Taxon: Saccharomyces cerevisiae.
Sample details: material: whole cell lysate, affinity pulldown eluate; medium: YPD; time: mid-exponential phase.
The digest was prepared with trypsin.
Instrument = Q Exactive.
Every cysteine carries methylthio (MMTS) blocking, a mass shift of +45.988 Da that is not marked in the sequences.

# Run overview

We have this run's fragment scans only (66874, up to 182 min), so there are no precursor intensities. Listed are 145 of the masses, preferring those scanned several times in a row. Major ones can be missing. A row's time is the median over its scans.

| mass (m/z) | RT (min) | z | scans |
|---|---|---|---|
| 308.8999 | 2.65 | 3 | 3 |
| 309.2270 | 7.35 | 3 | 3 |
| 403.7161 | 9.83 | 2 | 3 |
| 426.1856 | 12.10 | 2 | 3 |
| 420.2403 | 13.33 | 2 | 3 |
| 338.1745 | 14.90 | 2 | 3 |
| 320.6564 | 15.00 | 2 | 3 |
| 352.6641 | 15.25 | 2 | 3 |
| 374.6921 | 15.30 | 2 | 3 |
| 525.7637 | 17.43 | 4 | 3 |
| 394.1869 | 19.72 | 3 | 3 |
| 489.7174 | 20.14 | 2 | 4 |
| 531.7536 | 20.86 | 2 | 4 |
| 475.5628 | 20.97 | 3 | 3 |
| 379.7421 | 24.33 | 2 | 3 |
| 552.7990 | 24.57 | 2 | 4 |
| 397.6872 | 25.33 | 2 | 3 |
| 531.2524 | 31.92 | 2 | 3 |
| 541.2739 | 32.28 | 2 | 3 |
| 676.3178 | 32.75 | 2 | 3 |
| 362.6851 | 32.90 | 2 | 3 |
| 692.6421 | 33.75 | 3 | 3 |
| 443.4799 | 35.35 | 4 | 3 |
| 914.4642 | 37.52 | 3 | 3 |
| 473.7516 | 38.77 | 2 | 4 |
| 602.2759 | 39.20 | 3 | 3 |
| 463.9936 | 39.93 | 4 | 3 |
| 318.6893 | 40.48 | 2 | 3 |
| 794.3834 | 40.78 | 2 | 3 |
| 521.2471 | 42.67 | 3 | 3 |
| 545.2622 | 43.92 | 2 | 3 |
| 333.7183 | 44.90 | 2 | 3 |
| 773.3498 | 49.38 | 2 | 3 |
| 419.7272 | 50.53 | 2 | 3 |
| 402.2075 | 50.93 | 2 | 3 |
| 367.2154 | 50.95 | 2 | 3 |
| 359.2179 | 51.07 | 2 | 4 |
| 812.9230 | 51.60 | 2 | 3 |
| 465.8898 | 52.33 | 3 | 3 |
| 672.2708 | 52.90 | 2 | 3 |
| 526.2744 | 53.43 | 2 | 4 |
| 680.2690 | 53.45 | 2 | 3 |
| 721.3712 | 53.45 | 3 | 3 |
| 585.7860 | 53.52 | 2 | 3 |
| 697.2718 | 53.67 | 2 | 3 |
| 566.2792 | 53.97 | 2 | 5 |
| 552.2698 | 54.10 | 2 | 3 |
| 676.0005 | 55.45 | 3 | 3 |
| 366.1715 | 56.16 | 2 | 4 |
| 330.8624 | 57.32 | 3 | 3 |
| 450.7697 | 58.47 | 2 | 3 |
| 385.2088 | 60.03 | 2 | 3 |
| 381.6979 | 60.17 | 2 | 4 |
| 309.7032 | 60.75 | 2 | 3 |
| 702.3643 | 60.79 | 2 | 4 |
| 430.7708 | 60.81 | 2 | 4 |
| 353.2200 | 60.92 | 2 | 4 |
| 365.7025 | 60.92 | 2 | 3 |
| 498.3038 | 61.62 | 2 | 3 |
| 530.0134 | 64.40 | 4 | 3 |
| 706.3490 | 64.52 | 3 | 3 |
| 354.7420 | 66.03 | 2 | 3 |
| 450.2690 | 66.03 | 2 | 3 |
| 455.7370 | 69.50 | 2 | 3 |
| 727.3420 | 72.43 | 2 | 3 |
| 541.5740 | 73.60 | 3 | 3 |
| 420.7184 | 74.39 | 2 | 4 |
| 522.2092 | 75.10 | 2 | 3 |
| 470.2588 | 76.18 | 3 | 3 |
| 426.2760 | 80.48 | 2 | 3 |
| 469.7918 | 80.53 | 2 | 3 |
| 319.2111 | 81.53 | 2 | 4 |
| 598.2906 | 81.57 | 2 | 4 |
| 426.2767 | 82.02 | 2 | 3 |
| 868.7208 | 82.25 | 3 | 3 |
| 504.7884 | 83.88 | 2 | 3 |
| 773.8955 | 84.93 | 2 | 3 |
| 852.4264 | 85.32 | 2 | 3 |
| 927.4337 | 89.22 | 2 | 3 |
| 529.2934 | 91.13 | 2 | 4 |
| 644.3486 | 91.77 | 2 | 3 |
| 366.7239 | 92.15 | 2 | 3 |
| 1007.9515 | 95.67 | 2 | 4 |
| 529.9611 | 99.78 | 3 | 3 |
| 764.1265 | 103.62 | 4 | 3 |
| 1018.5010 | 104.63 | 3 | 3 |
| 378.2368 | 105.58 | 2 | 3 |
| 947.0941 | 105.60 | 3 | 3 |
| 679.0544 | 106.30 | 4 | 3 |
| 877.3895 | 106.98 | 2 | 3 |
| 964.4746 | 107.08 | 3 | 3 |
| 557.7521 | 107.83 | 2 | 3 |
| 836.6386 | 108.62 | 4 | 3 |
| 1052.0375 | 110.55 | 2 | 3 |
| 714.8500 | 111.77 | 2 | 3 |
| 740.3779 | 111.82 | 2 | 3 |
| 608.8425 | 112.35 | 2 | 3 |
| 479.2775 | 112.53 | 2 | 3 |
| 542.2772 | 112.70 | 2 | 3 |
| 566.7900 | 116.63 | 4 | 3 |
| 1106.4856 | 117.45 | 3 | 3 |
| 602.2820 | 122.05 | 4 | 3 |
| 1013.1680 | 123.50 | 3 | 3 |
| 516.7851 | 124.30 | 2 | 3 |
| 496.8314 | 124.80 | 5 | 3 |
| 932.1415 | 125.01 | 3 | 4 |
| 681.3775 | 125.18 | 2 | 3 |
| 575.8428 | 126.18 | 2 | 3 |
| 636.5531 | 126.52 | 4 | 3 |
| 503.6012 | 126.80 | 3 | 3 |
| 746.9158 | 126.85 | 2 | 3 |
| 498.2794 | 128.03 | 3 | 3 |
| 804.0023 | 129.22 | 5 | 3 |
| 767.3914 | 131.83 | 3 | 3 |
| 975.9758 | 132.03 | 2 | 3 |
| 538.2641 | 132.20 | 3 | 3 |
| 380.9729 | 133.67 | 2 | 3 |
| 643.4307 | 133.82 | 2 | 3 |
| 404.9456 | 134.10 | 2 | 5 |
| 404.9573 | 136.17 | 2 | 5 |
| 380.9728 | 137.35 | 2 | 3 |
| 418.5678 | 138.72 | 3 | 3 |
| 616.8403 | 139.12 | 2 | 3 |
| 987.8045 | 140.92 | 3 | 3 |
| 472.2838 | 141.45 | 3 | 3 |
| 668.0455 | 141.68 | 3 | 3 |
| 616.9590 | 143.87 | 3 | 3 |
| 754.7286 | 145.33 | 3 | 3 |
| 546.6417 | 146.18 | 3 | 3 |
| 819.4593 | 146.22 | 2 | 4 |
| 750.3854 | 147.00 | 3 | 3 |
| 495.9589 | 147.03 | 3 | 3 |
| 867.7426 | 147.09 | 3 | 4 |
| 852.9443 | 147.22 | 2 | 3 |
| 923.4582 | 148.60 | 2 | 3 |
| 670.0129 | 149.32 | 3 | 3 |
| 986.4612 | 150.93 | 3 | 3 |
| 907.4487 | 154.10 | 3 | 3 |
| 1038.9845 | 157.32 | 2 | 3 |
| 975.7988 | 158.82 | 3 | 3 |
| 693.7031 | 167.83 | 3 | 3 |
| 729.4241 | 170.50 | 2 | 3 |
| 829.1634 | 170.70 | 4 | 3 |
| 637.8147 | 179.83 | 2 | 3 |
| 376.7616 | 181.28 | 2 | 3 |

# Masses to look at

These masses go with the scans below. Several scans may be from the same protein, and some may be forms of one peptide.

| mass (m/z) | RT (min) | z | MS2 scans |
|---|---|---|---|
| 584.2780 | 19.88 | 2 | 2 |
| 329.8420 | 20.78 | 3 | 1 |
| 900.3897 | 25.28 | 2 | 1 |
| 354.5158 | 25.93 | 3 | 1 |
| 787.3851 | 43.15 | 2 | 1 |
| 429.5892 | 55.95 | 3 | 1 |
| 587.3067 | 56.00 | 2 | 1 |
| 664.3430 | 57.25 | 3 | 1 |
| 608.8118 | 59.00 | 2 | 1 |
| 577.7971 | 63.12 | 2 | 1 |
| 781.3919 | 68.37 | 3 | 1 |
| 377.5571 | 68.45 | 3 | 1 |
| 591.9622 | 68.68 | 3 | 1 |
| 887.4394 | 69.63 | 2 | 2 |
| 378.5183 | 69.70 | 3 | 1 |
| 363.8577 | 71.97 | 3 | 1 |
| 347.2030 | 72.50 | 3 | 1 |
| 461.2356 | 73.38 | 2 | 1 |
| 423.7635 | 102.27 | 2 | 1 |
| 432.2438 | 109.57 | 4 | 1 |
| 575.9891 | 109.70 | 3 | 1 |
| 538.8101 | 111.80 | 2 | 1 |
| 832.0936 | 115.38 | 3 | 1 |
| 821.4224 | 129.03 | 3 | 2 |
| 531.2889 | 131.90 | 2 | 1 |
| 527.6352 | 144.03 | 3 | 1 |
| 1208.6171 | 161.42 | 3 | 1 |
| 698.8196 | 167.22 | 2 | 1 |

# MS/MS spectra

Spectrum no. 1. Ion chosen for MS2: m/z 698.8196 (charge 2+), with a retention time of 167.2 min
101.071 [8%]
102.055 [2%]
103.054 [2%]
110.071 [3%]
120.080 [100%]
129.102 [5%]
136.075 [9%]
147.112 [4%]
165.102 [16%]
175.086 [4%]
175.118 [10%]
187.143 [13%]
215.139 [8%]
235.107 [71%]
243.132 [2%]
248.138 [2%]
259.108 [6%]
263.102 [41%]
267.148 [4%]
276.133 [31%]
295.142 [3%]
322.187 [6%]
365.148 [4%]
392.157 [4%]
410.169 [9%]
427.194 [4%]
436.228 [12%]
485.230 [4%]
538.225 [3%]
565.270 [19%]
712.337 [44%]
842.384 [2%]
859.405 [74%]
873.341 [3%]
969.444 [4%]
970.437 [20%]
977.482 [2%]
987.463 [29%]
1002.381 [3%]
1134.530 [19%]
Assignments: y1 = 175.118, y2 = 322.187, y3 = 436.228, y4 = 565.270, y5 = 712.337, y6 = 859.405, y7 = 987.463, y8 = 1134.530, b2 = 263.102, b3 = 410.169, b4 = 538.225, y6-NH3 = 842.384, y7-H2O = 969.444, y7-NH3 = 970.437, y7-H2O 2+ = 485.230, b3-H2O = 392.157, a2 = 235.107, int FQ-CO = 248.138, int FF-CO = 267.148, int FQ = 276.133, int FF = 295.142, imm(Q) = 101.071, imm(E) = 102.055, imm(F) = 120.080
Top candidate: DFFQFFENFR (prob. 99%)
Source protein: E3 ubiquitin-protein ligase UBR1 (UBR1, P19812)

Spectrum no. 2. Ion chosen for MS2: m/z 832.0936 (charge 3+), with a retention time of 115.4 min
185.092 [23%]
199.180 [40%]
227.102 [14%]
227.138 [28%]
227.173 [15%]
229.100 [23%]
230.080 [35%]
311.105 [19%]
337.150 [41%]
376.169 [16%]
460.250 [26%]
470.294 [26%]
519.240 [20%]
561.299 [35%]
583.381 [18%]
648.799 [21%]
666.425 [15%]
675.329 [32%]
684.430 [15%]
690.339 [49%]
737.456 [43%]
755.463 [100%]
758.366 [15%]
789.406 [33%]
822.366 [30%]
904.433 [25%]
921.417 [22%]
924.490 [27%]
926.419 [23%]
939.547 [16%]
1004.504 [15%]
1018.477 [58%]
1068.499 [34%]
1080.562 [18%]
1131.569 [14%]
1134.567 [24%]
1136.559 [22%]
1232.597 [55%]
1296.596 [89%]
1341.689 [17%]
Assignments: y4 = 460.250, y5 = 561.299, y6 = 690.339, y7 = 789.406, y8 = 904.433, y9 = 1018.477, y10 = 1131.569, y12 = 1341.689, b2 = 227.173, b11-H2O = 1134.567, a2 = 199.180
Top candidate: ILPESSTHSLSPLINDVETPTSR at M+1 (prob. 35%)
Source protein: E3 ubiquitin-protein ligase UBR1 (UBR1, P19812), if the peptide is right

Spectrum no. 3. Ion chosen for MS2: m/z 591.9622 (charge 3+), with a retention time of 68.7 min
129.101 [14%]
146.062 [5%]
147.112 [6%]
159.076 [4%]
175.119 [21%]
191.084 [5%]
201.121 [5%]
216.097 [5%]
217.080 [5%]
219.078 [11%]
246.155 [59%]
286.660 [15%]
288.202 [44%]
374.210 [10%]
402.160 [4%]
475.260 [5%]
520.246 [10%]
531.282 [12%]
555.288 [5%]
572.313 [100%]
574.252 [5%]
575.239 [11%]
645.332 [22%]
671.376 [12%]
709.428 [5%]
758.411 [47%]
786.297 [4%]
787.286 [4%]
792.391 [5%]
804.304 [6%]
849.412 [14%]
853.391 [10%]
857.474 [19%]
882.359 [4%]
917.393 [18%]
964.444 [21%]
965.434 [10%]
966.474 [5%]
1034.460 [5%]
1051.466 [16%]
Assignments: y1 = 175.119, y2 = 246.155, y4 = 374.210, y5 = 475.260, y6 = 572.313, y6 2+ = 286.660, y7 = 671.376, y8 = 758.411, y9 = 857.474, b2 = 159.076, b5 = 402.160, b9 = 804.304, b10 = 917.393, y6-NH3 = 555.288, b9-H2O = 786.297, b9-NH3 = 787.286, int GAS = 216.097
Top candidate: ASN[Deamidated]GASNSNIVSVPTGAAR (prob. 95%)
Source protein: Protein LDB19 (LDB19, Q12502)

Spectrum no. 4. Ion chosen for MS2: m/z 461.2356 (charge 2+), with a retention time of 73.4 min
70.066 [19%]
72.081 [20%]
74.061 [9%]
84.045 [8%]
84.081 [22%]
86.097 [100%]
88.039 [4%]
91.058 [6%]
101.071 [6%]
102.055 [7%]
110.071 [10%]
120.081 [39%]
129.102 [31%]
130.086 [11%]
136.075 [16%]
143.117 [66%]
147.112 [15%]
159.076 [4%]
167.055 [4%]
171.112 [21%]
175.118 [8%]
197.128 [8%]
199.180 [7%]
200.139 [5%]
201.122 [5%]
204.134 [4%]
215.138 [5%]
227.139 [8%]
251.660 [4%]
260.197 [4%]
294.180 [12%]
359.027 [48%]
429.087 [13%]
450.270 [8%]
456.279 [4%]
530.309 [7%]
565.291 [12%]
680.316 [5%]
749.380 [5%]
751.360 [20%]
Assignments: y1 = 147.112, y2 = 294.180, y4 = 450.270, y5 = 565.291, y6 = 680.316, y7 = 751.360, b2 = 171.112, y1-H2O = 129.102, y1-NH3 = 130.086, a2 = 143.117, imm(V) = 72.081, imm(K-NH3) = 84.081, imm(L/I) = 86.097, imm(D) = 88.039, imm(F) = 120.081
Top candidate: GLADN[Deamidated]GVFK (prob. 99%)
Source protein: E3 ubiquitin-protein ligase UBR1 (UBR1, P19812)

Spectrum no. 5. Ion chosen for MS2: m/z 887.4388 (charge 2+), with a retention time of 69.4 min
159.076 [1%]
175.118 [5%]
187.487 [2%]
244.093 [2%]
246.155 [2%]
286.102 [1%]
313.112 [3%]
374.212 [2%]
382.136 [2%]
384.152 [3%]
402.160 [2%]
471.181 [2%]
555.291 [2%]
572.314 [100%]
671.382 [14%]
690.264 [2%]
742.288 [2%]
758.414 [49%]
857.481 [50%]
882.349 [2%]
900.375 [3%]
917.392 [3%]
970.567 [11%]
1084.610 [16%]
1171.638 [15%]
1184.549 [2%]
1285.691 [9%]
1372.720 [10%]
The same neutral mass as scan 3, at another charge. Shared peaks include that scan's b10, y1, y2, y4, y6, y7, y8 and y9.
Assignments: y1 = 175.118, y2 = 246.155, y4 = 374.212, y6 = 572.314, y7 = 671.382, y8 = 758.414, y9 = 857.481, y10 = 970.567, y11 = 1084.610, y12 = 1171.638, y13 = 1285.691, y14 = 1372.720, b2 = 159.076, b5 = 402.160, b8 = 690.264, b10 = 917.392, y6-NH3 = 555.291, b4-H2O = 313.112, b5-H2O = 384.152, b6-H2O = 471.181, b10-NH3 = 900.375, b13-H2O = 1184.549, int N[Deamidated]GA = 244.093
Top candidate: ASN[Deamidated]GASNSNIVSVPTGAAR (prob. 95%)
Source protein: Protein LDB19 (LDB19, Q12502)

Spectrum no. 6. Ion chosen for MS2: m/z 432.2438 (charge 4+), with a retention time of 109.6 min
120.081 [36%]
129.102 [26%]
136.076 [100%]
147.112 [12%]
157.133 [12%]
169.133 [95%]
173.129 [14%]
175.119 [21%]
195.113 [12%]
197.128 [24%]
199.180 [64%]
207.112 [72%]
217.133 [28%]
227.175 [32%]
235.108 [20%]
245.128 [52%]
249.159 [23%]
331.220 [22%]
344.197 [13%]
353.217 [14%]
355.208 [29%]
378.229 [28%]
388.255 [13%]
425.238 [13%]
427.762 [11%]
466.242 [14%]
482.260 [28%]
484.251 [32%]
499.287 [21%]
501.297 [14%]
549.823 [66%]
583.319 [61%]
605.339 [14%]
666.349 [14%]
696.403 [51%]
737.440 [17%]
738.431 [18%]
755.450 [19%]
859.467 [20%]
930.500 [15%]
Assignments: y1 = 147.112, y3 = 355.208, y4 = 484.251, y5 = 583.319, y5 3+ = 195.113, y6 = 696.403, y7 = 859.467, y8 = 930.500, b4 = 499.287, y1-H2O = 129.102, y4-H2O = 466.242, y11-H2O 2+ = 605.339, b3-H2O = 353.217, b4-NH3 = 482.260, b6-NH3 = 666.349, imm(Y) = 136.076
Top candidate: KLEQPSLAYLVEHAK (prob. 99%)
Source protein: Nuclear migration protein NUM1 (NUM1, Q00402)

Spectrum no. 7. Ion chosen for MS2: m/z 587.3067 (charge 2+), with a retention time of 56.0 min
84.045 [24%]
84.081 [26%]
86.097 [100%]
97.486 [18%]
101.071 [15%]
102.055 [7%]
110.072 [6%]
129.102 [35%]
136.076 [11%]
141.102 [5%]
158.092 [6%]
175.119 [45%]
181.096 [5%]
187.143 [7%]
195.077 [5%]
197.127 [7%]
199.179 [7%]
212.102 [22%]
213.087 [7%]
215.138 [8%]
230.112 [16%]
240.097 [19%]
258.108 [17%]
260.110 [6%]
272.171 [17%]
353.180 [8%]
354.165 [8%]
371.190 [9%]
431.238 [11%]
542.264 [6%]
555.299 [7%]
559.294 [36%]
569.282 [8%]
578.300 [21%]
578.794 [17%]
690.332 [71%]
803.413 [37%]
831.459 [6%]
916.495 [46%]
Assignments: y1 = 175.119, y3 = 431.238, y4 = 559.294, y5 = 690.332, y6 = 803.413, y7 = 916.495, b2 = 258.108, b3 = 371.190, y1-NH3 = 158.092, y4-NH3 = 542.264, b2-H2O = 240.097, b3-H2O = 353.180, b3-NH3 = 354.165, a1 = 101.071, a2 = 230.112, precursor-H2O 2+ = 578.300, precursor-NH3 2+ = 578.794, imm(E-H2O) = 84.045, imm(L/I) = 86.097, imm(E) = 102.055
Top candidate: QELLMQQQR (prob. 99%)
Source protein: Protein LDB19 (LDB19, Q12502)

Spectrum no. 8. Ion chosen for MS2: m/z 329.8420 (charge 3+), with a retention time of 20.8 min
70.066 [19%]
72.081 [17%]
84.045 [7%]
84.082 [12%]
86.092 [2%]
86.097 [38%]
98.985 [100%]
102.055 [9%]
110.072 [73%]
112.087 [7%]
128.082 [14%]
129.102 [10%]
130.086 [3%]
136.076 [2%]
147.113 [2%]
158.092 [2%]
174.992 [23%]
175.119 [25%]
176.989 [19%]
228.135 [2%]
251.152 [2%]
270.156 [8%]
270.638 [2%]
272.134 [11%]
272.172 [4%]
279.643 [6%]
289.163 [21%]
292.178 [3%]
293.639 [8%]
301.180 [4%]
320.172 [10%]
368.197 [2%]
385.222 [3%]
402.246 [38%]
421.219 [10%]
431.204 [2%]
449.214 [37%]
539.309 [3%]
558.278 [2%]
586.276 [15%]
Assignments: y1 = 175.119, y2 = 289.163, y3 = 402.246, y4 = 539.309, y4 2+ = 270.156, b2 = 320.172, b3 = 449.214, b4 = 586.276, b4 2+ = 293.639, y1-NH3 = 158.092, y2-NH3 = 272.134, y3-NH3 = 385.222, b3-H2O = 431.204, a2 = 292.178, a3 = 421.219, a4 = 558.278, int LN = 228.135, int HL = 251.152, imm(E-H2O) = 84.045, imm(L/I) = 86.097, imm(E) = 102.055, imm(H) = 110.072, imm(R-NH3) = 112.087, imm(Y) = 136.076
Top candidate: RYEHLNR (prob. 99%)
Source protein: E3 ubiquitin-protein ligase UBR1 (UBR1, P19812)

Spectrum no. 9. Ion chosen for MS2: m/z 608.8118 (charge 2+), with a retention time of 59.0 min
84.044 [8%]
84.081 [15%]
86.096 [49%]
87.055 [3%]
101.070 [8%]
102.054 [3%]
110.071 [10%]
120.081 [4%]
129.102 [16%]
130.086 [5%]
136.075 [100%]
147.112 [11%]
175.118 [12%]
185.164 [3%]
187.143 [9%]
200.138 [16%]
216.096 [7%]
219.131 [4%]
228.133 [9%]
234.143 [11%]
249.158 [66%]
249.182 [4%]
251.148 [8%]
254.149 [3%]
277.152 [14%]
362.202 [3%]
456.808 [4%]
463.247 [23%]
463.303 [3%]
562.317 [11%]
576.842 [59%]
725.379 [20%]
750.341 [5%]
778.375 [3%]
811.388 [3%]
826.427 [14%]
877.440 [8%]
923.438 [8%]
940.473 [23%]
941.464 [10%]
Assignments: y1 = 147.112, y2 = 234.143, y3 = 362.202, y4 = 463.247, y5 = 562.317, y6 = 725.379, y7 = 826.427, y8 = 940.473, b2 = 277.152, y1-H2O = 129.102, y1-NH3 = 130.086, y8-NH3 = 923.438, a2 = 249.158, int LN-CO = 200.138, int NT = 216.096, int LN = 228.133, imm(Q-NH3) = 84.044, imm(K-NH3) = 84.081, imm(L/I) = 86.096, imm(N) = 87.055, imm(Q) = 101.070, imm(Y) = 136.075
Top candidate: YLNTYVTQSK (prob. 99%)
Source protein: E3 ubiquitin-protein ligase UBR1 (UBR1, P19812)

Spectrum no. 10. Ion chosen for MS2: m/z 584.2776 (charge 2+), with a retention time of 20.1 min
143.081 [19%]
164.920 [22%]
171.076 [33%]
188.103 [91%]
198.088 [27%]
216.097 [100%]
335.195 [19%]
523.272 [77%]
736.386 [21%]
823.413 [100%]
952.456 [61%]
Assignments: y3 = 335.195, y5 = 523.272, y7 = 736.386, y8 = 823.413, y9 = 952.456, b2 = 216.097, b2-H2O = 198.088, a2 = 188.103
Top candidate: NTESNVSTTSK (prob. 99%)
Source protein: Protein LDB19 (LDB19, Q12502)

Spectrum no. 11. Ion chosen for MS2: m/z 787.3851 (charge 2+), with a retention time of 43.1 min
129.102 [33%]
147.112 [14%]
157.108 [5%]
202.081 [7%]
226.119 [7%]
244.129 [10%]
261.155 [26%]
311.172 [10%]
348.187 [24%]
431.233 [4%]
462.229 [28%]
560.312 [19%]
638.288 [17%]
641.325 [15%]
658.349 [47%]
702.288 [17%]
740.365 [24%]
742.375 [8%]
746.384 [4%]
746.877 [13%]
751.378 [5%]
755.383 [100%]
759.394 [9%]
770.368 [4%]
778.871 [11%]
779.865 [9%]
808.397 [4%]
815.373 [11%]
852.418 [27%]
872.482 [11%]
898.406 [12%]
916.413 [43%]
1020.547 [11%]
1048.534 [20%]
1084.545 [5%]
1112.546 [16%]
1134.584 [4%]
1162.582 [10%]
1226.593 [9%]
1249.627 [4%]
Assignments: y1 = 147.112, y2 = 261.155, y3 = 348.187, y4 = 462.229, y6 = 658.349, y7 = 759.394, y8 = 872.482, b6 = 702.288, b7 = 815.373, b8 = 916.413, b10 = 1112.546, b11 = 1226.593, y1-H2O = 129.102, y2-NH3 = 244.129, y6-NH3 = 641.325, y7-NH3 = 742.375, b6-CH4SO = 638.288, b8-CH4SO = 852.418, b8-H2O = 898.406, b10-CH4SO = 1048.534, b11-CH4SO = 1162.582, a10 = 1084.545, precursor-CH4SO 2+ = 755.383, precursor-NH3 2+ = 778.871, int NS = 202.081, int PVN = 311.172
Top candidate: RM[Oxidation]GPEDITPVNSNK (prob. 99%)
Source protein: Protein LDB19 (LDB19, Q12502)

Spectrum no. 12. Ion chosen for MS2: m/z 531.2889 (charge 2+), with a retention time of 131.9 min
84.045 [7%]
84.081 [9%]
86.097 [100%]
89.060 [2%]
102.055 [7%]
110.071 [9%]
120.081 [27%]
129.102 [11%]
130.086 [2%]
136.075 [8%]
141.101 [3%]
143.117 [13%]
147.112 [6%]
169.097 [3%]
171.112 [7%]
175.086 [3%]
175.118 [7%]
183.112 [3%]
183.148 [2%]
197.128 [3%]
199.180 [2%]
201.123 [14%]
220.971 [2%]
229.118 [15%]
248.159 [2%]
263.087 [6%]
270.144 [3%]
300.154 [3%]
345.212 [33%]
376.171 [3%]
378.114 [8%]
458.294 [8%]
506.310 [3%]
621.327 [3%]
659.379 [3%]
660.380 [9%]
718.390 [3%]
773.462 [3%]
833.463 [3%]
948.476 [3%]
Assignments: y1 = 147.112, y2 = 248.159, y3 = 345.212, y4 = 458.294, y7 = 833.463, b2 = 229.118, b3 = 378.114, y1-H2O = 129.102, y1-NH3 = 130.086, a2 = 201.123, int CL = 263.087, int CLI = 376.171, imm(K-NH3) = 84.081, imm(L/I) = 86.097
Top candidate: IDCLIIPTK (prob. 99%)
Source protein: Nuclear migration protein NUM1 (NUM1, Q00402)

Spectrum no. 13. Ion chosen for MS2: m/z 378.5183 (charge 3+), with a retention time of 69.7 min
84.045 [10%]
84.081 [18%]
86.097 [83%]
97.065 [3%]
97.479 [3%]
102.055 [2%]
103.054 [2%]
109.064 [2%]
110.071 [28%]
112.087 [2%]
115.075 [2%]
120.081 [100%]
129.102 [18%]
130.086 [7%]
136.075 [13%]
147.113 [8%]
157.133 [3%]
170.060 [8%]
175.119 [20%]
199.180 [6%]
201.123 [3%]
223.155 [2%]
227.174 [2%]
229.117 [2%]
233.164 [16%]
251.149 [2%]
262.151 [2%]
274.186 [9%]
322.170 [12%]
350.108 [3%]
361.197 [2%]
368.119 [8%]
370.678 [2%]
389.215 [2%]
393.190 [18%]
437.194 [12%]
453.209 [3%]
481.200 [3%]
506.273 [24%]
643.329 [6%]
Assignments: y1 = 175.119, y2 = 262.151, y3 = 393.190, y4 = 506.273, y5 = 643.329, y5 2+ = 322.170, y7 2+ = 437.194, y6-H2O 2+ = 370.678, a2 = 233.164, int ID-CO = 201.123, int HI-CO = 223.155, int ID = 229.117, int HI = 251.149, int DDH = 368.119, int IDDH = 481.200, imm(L/I) = 86.097, imm(H) = 110.071, imm(R-NH3) = 112.087, imm(F) = 120.081
Top candidate: FIDDHIMSR (prob. 99%)
Source protein: Large ribosomal subunit protein mL44 (MRPL3, P36516)

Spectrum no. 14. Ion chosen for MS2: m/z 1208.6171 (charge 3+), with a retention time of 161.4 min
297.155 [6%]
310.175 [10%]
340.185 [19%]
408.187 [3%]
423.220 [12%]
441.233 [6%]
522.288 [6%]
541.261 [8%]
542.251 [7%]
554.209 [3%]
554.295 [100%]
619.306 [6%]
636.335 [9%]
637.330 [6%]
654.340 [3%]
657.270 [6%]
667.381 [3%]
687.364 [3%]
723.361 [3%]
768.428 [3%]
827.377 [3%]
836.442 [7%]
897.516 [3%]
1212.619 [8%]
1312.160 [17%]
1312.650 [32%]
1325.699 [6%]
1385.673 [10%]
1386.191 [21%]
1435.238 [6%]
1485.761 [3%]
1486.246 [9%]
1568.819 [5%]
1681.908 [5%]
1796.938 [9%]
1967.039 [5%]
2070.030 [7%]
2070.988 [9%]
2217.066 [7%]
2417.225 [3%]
Assignments: y2 = 310.175, y4 = 554.295, y5 = 667.381, y6 = 768.428, y10 = 1212.619, y11 = 1325.699, y13 = 1568.819, y14 = 1681.908, y15 = 1796.938, y17 = 1967.039, y23 2+ = 1312.160, y24 2+ = 1385.673, y25 2+ = 1435.238, y26 2+ = 1485.761, b5 = 541.261, b6 = 654.340, b3-H2O = 297.155, b6-H2O = 636.335, b6-NH3 = 637.330, b8-H2O = 836.442, int PEL = 340.185, int PFY = 408.187, int PELT = 441.233, int PDSLED = 657.270, int PELTVF = 687.364
Top candidate: LSNPELTVFPDSLEDAVDIDKITSQQTIPFYK (prob. 90%)
Source protein: E3 ubiquitin-protein ligase UBR1 (UBR1, P19812)

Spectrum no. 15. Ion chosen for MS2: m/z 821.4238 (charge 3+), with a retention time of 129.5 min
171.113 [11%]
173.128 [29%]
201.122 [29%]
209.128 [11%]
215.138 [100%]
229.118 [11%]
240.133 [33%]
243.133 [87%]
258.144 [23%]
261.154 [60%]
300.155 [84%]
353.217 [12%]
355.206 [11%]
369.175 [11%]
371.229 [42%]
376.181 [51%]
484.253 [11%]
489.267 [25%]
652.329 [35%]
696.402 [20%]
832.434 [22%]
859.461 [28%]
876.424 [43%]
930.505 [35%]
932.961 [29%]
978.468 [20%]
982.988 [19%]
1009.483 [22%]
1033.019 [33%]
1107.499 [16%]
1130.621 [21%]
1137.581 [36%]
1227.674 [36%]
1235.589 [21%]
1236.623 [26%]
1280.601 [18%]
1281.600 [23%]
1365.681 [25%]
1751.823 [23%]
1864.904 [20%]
Assignments: y3 = 355.206, y4 = 484.253, y6 = 696.402, y7 = 859.461, y8 = 930.505, y10 = 1130.621, y11 = 1227.674, b8 = 978.468, b9 = 1107.499, b10 = 1235.589, y2-NH3 = 201.122, int LEK-H2O = 353.217, int LEK = 371.229
Top candidate: YSELEKEVEQPSLAYLVEHAK (prob. 90%)
Source protein: Nuclear migration protein NUM1 (NUM1, Q00402)

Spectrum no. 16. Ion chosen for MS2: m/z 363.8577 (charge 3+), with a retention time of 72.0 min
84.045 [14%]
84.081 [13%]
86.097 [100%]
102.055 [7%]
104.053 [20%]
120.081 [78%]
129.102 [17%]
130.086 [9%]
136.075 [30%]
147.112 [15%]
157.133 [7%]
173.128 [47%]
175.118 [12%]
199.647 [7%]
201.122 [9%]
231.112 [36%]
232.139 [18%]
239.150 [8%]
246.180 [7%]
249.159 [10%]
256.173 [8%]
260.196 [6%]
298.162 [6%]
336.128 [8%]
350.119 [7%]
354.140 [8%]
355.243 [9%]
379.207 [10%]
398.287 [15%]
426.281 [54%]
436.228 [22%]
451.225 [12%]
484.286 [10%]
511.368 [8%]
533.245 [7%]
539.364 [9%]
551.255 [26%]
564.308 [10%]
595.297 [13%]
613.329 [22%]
Assignments: y1 = 147.112, y2 = 260.196, y4 = 484.286, y5 = 613.329, y1-H2O = 129.102, y1-NH3 = 130.086, y5-H2O 2+ = 298.162, a1 = 102.055, int ESH-H2O = 336.128, int ESH = 354.140, imm(E-H2O) = 84.045, imm(K-NH3) = 84.081, imm(L/I) = 86.097, imm(F) = 120.081
Top candidate: EFSLESHIK (prob. 98%)
Source protein: Nuclear migration protein NUM1 (NUM1, Q00402)

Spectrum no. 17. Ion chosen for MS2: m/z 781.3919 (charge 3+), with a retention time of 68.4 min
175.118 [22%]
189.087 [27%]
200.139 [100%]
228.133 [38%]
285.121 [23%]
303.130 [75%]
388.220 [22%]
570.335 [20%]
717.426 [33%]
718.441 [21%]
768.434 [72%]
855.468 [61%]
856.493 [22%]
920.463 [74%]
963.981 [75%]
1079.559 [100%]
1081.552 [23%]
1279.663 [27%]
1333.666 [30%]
Assignments: y1 = 175.118, y5 = 570.335, y7 = 768.434, y8 = 855.468, y10 = 1079.559, y12 = 1279.663, y18 2+ = 920.463, y19 2+ = 963.981, b2 = 189.087, b3 = 303.130, b3-H2O = 285.121, int NI-CO = 200.139, int NI = 228.133
Top candidate: TSNISPSTSSTSISHSPTPANLR (prob. 90%)
Source protein: Protein LDB19 (LDB19, Q12502)

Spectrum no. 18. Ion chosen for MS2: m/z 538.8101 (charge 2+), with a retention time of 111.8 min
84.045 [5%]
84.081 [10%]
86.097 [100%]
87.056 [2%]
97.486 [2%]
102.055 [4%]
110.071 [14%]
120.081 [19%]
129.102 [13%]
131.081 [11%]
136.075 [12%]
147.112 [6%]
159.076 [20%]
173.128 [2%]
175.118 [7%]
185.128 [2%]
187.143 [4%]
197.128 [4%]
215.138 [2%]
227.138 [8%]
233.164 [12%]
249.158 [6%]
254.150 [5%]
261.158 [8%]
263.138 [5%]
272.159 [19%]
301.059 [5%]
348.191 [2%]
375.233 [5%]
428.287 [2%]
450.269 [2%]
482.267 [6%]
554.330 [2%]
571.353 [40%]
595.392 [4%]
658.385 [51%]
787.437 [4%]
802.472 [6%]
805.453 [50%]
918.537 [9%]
Assignments: y1 = 175.118, y3 = 375.233, y5 = 571.353, y6 = 658.385, y7 = 805.453, y8 = 918.537, b2 = 159.076, b3 = 272.159, y5-NH3 = 554.330, y7-H2O = 787.437, b3-H2O = 254.150, a2 = 131.081, int AL = 185.128, int PV = 197.128, int LF-CO = 233.164, int LF = 261.158, int LFS = 348.191, imm(L/I) = 86.097, imm(F) = 120.081
Top candidate: SALFSPVSLR (prob. 99%)
Source protein: E3 ubiquitin-protein ligase UBR1 (UBR1, P19812)

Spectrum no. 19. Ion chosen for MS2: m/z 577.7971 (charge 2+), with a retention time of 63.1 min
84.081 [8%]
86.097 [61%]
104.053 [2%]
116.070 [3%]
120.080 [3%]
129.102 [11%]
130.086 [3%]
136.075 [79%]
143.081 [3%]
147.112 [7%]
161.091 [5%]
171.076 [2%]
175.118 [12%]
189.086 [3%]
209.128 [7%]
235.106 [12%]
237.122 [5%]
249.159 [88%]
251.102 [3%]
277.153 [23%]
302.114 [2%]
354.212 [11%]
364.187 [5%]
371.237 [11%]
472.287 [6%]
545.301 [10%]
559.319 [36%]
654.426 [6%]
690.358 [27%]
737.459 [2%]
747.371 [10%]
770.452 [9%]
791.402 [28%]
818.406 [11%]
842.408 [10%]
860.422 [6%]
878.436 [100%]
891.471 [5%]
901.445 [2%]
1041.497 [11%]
Assignments: y1 = 175.118, y3 = 371.237, y4 = 472.287, y5 = 559.319, y6 = 690.358, y7 = 791.402, y8 = 878.436, y9 = 1041.497, b2 = 277.153, b3 = 364.187, y3-NH3 = 354.212, y8-H2O = 860.422, a2 = 249.159, int ST-CO = 161.091, int ST-H2O = 171.076, int ST = 189.086, int YS = 251.102, imm(L/I) = 86.097, imm(M) = 104.053, imm(Y) = 136.075
Top candidate: LYSTMSTPVR (prob. 99%)
Source protein: Protein LDB19 (LDB19, Q12502)

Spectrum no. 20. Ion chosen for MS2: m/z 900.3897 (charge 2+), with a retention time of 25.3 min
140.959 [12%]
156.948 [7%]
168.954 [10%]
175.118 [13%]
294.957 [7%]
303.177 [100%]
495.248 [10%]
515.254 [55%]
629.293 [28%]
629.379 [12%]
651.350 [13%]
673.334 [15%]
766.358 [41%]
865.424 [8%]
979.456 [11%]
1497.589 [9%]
Assignments: y1 = 175.118, y2 = 303.177, y4 = 515.254, y5 = 629.293, y6 = 766.358, y7 = 865.424, y8 = 979.456, b13 = 1497.589
Top candidate: ETNNNTM[Oxidation]NVHNPDQR (prob. 99%)
Source protein: Protein LDB19 (LDB19, Q12502)

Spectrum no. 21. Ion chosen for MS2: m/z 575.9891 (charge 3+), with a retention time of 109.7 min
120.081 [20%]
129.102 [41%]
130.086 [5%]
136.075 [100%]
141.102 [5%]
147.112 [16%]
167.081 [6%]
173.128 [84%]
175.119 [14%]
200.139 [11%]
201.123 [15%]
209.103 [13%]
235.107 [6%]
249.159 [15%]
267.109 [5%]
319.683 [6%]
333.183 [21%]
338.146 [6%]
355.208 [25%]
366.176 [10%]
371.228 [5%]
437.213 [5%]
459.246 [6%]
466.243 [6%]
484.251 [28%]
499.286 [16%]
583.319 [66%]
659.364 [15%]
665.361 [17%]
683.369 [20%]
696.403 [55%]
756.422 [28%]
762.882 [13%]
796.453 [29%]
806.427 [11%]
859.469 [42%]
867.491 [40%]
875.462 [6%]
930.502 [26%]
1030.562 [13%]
Same neutral mass as scan 6, in a different charge state and at about the same time. The peaks in common include scan 6's b4, y1, y3, y4, y5, y6, y7 and y8.
Assignments: y1 = 147.112, y3 = 355.208, y4 = 484.251, y5 = 583.319, y6 = 696.403, y7 = 859.469, y8 = 930.502, b3 = 371.228, b4 = 499.286, b6 = 683.369, b7 = 796.453, b8 = 867.491, b9 = 1030.562, y1-H2O = 129.102, y1-NH3 = 130.086, y2-H2O = 200.139, y2-NH3 = 201.123, y4-H2O = 466.243, b6-H2O = 665.361, b6-H2O 2+ = 333.183, int HA = 209.103, int AY = 235.107, int EH = 267.109, int EHA = 338.146, int VEH = 366.176, int VEHA = 437.213, imm(Y) = 136.075
Top candidate: KLEQPSLAYLVEHAK (prob. 99%)
Source protein: Nuclear migration protein NUM1 (NUM1, Q00402)

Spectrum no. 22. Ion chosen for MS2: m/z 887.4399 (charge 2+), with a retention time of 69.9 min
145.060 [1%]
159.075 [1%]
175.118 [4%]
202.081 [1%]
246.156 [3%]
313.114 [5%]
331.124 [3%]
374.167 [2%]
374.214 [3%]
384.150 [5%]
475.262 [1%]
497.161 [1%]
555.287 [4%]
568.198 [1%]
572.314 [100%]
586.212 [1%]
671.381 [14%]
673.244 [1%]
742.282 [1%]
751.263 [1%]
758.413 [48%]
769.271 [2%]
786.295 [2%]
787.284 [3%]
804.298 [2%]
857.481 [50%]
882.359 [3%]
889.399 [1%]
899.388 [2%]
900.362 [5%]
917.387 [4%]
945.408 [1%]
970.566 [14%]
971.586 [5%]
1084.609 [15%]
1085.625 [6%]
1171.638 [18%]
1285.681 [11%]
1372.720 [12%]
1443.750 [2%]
Same neutral mass as scan 3, in a different charge state. The peaks in common include that scan's y1, y2, y4, y5, y6, y7, y8 and y9.
Assignments: y1 = 175.118, y2 = 246.156, y4 = 374.214, y5 = 475.262, y6 = 572.314, y7 = 671.381, y8 = 758.413, y9 = 857.481, y10 = 970.566, y11 = 1084.609, y12 = 1171.638, y13 = 1285.681, y14 = 1372.720, y15 = 1443.750, b2 = 159.075, b4 = 331.124, b10 = 917.387, y6-NH3 = 555.287, b4-H2O = 313.114, b5-H2O = 384.150, b7-NH3 = 586.212, b8-NH3 = 673.244, b9-H2O = 786.295, b9-NH3 = 787.284, b10-H2O = 899.388, b10-NH3 = 900.362, a10 = 889.399, int SN = 202.081
Top candidate: ASN[Deamidated]GASNSNIVSVPTGAAR (prob. 98%)
Source protein: Protein LDB19 (LDB19, Q12502)

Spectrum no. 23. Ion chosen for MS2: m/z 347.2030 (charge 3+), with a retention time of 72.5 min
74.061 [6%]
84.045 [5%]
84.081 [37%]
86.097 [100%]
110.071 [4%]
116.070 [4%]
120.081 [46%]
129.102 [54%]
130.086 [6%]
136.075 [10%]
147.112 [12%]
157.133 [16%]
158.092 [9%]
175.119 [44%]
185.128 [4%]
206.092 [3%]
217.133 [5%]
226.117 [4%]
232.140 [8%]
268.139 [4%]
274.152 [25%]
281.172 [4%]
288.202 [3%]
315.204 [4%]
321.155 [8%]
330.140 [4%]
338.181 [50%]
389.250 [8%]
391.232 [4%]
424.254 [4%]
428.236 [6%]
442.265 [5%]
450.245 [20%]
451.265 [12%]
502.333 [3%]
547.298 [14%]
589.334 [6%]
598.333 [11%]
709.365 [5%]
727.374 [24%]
Assignments: y1 = 175.119, y2 = 338.181, y3 = 451.265, y4 = 598.333, y5 = 727.374, y6 2+ = 428.236, b2 = 185.128, b4 = 442.265, b5 = 589.334, y1-NH3 = 158.092, y2-NH3 = 321.155, y5-H2O = 709.365, b4-H2O = 424.254, a2 = 157.133, imm(E-H2O) = 84.045, imm(K-NH3) = 84.081, imm(L/I) = 86.097, imm(F) = 120.081, imm(Y) = 136.075
Top candidate: ALKEFIYR (prob. 99%)
Source protein: E3 ubiquitin-protein ligase UBR1 (UBR1, P19812)

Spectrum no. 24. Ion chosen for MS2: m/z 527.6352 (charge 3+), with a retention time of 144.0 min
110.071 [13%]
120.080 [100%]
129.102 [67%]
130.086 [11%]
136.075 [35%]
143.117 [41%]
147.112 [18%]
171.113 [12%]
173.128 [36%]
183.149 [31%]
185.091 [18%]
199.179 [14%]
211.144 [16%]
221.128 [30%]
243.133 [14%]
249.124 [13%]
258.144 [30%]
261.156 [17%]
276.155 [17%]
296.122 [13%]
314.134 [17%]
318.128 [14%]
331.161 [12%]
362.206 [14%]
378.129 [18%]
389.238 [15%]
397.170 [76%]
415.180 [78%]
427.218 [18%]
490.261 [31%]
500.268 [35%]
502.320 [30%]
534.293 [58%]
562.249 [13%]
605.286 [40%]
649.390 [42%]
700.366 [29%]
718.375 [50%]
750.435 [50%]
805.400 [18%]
Assignments: y1 = 147.112, y2 = 276.155, y3 = 389.238, y4 = 502.320, y5 = 649.390, y6 = 750.435, b4 = 534.293, b6 = 718.375, y1-H2O = 129.102, y1-NH3 = 130.086, y2-H2O = 258.144, b6-H2O = 700.366, int PS = 185.091, int TF-CO = 221.128, int IE = 243.133, int TF = 249.124, int LTF = 362.206, imm(F) = 120.080, imm(Y) = 136.075
Top candidate: KIEYPSLTFLIEK (prob. 99%)
Source protein: Nuclear migration protein NUM1 (NUM1, Q00402)

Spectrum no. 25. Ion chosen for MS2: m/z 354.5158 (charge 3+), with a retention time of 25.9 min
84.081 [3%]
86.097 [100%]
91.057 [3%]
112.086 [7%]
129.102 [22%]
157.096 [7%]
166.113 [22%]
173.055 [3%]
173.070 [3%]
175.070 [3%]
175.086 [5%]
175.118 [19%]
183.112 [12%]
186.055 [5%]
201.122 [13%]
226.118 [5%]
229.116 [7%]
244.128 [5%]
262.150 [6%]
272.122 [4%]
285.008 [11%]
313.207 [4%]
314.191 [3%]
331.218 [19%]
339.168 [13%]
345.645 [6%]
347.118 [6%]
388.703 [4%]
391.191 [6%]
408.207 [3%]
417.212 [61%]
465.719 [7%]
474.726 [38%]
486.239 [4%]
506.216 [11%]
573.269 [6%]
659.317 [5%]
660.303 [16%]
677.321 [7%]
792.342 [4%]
Assignments: y1 = 175.118, y2 = 331.218, y2 2+ = 166.113, y6 2+ = 339.168, y7 2+ = 388.703, y8 2+ = 417.212, y9 2+ = 474.726, b2 = 229.116, y2-H2O = 313.207, y2-NH3 = 314.191, y4-NH3 = 486.239, y5-NH3 = 573.269, y6-H2O = 659.317, y6-NH3 = 660.303, y8-H2O 2+ = 408.207, y9-H2O 2+ = 465.719, a2 = 201.122, int GV-CO = 129.102, int GV = 157.096, int DG = 173.055, int SS = 175.070, int GVS-H2O = 226.118, int GVS = 244.128, int DGV = 272.122, int SSGD = 347.118, imm(L/I) = 86.097, imm(R-NH3) = 112.086
Top candidate: LDGVSSGDRR (prob. 99%)
Source protein: Protein LDB19 (LDB19, Q12502)

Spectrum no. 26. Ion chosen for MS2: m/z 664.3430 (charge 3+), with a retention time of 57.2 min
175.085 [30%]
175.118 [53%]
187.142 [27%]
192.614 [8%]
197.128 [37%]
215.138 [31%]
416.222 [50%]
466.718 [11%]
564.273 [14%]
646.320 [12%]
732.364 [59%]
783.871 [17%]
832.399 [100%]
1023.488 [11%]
Assignments: y1 = 175.118, y5 = 564.273, y7 = 732.364, y9 = 1023.488, y14 2+ = 783.871, y15 2+ = 832.399, b2 = 215.138, b2-H2O = 197.128, a2 = 187.142
Top candidate: LTIPPTAHHYQPASSSQR (prob. 90%)
Source protein: Protein LDB19 (LDB19, Q12502)

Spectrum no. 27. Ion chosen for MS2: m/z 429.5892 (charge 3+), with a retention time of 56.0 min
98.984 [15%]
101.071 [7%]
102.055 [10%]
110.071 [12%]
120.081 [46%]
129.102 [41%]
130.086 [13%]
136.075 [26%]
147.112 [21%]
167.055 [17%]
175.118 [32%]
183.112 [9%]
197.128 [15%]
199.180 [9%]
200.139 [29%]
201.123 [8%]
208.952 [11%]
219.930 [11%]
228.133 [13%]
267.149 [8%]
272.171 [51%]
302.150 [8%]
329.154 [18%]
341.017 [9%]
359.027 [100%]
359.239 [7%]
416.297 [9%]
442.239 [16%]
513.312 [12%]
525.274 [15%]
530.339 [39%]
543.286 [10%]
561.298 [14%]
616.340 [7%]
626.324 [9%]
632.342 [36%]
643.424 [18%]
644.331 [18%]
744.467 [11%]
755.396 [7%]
Assignments: y1 = 175.118, y3 = 416.297, y4 = 530.339, y5 = 643.424, y6 = 744.467, b3 = 329.154, b4 = 442.239, b5 = 543.286, b6 = 644.331, y3-NH3 2+ = 200.139, y4-NH3 = 513.312, b5-H2O = 525.274, b6-H2O = 626.324, a6 = 616.340
Top candidate: RGDLTTLNLKR (prob. 99%)
Source protein: E3 ubiquitin-protein ligase UBR1 (UBR1, P19812)

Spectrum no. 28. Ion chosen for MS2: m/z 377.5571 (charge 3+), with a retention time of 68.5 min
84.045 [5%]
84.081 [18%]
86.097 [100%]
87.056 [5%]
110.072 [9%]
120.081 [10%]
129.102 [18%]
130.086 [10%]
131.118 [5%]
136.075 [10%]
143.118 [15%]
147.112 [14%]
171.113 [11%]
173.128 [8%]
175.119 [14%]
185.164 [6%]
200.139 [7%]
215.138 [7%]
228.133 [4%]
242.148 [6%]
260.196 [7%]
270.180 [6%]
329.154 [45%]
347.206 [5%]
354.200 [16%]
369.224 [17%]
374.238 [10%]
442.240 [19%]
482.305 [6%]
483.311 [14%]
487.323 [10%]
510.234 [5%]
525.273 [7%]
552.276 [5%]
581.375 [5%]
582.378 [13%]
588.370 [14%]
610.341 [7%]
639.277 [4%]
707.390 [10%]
Compared with scan 27, the neutral mass is about 156.10 Da lighter. Shared peaks include scan 27's b3 and b4. Moved by the same mass: that scan's y3 to 260.196 (y2 here), y4 to 374.238 (y3 here), y5 to 487.323 (y4 here), y6 to 588.370 (y5 here).
Assignments: y1 = 147.112, y2 = 260.196, y3 = 374.238, y4 = 487.323, y5 = 588.370, b3 = 329.154, b4 = 442.240, y1-H2O = 129.102, y1-NH3 = 130.086, b5-H2O = 525.273, int LN-CO = 200.139, int LT = 215.138, int LN = 228.133, imm(K-NH3) = 84.081, imm(L/I) = 86.097, imm(N) = 87.056
Top candidate: RGDLTTLNLK (prob. 99%)
Source protein: E3 ubiquitin-protein ligase UBR1 (UBR1, P19812)
Further peaks fit a co-eluting peptide: GLVIPPR, charge 2, m/z 376.25; its peaks: b2 = 171.113, y1 = 175.119, b3 = 270.180, y3 = 369.224, y4 = 482.305, y5 = 581.375

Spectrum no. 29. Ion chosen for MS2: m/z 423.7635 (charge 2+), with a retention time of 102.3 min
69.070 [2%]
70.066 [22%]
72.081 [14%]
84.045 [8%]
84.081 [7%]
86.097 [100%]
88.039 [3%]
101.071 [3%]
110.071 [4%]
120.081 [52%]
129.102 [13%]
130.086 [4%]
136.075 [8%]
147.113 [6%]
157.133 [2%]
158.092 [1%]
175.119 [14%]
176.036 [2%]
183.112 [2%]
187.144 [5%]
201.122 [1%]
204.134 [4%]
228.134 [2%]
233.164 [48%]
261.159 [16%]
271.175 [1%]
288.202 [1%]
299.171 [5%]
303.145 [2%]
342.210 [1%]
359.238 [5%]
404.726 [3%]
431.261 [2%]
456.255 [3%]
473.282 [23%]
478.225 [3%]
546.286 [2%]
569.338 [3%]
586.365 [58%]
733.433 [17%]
Assignments: y1 = 175.119, y2 = 288.202, y3 = 359.238, y4 = 473.282, y5 = 586.365, y6 = 733.433, b2 = 261.159, y1-NH3 = 158.092, y2-NH3 = 271.175, y3-NH3 = 342.210, y4-NH3 = 456.255, y5-NH3 = 569.338, a2 = 233.164, int LN = 228.134, int LNA = 299.171, imm(L/I) = 86.097, imm(F) = 120.081
Top candidate: LFLNAIR (prob. 99%)
Source protein: E3 ubiquitin-protein ligase UBR1 (UBR1, P19812)

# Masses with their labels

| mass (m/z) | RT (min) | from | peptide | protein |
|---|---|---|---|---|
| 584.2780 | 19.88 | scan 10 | NTESNVSTTSK | LDB19 |
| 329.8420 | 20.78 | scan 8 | RYEHLNR | UBR1 |
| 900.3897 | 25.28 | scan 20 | ETNNNTM[Oxidation]NVHNPDQR | LDB19 |
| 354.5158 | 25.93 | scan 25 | LDGVSSGDRR | LDB19 |
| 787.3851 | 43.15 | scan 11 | RM[Oxidation]GPEDITPVNSNK | LDB19 |
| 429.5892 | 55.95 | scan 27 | RGDLTTLNLKR | UBR1 |
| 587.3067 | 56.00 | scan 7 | QELLMQQQR | LDB19 |
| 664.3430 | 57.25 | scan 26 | LTIPPTAHHYQPASSSQR | LDB19 |
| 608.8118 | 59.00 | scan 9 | YLNTYVTQSK | UBR1 |
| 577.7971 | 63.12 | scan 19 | LYSTMSTPVR | LDB19 |
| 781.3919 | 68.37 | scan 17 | TSNISPSTSSTSISHSPTPANLR | LDB19 |
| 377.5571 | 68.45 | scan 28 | RGDLTTLNLK | UBR1 |
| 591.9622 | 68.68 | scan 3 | ASN[Deamidated]GASNSNIVSVPTGAAR | LDB19 |
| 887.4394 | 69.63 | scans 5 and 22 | ASN[Deamidated]GASNSNIVSVPTGAAR | LDB19 |
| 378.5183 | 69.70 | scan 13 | FIDDHIMSR | MRPL3 |
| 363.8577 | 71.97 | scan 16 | EFSLESHIK | NUM1 |
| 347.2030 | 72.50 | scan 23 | ALKEFIYR | UBR1 |
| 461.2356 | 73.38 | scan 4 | GLADN[Deamidated]GVFK | UBR1 |
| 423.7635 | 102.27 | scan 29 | LFLNAIR | UBR1 |
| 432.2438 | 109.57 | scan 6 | KLEQPSLAYLVEHAK | NUM1 |
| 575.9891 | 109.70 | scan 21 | KLEQPSLAYLVEHAK | NUM1 |
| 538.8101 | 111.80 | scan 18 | SALFSPVSLR | UBR1 |
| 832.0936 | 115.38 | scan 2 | ILPESSTHSLSPLINDVETPTSR at M+1 (only a guess) | UBR1, if the peptide is right |
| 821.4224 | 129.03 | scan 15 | YSELEKEVEQPSLAYLVEHAK | NUM1 |
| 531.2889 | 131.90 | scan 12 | IDCLIIPTK | NUM1 |
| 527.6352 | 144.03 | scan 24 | KIEYPSLTFLIEK | NUM1 |
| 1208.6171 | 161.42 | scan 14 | LSNPELTVFPDSLEDAVDIDKITSQQTIPFYK | UBR1 |
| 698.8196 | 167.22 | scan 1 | DFFQFFENFR | UBR1 |

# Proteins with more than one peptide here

- Scans 1, 4, 8, 9, 14, 18, 23, 27, 28 and 29: 10 peptides of E3 ubiquitin-protein ligase UBR1 (UBR1, P19812). These scans cover residues 43-50, 75-106, 718-724, 966-974, 1486-1495, 1670-1679, 1773-1789 and 1882-1891 of its 1950 residues. Scan 2 may belong here too.
- Scans 3, 5, 7, 10, 11, 17, 19, 20, 22, 25 and 26: 9 peptides of Protein LDB19 (LDB19, Q12502). These scans cover residues 76-86, 109-131, 309-318, 444-452, 580-594, 612-625, 635-653, 704-713 and 750-767 of its 818 residues.
- Scans 6, 12, 15, 16, 21 and 24: 5 peptides of Nuclear migration protein NUM1 (NUM1, Q00402). These scans cover residues 400-408, 473-481, 718-738, 859-873 and 1756-1768 of its 2748 residues.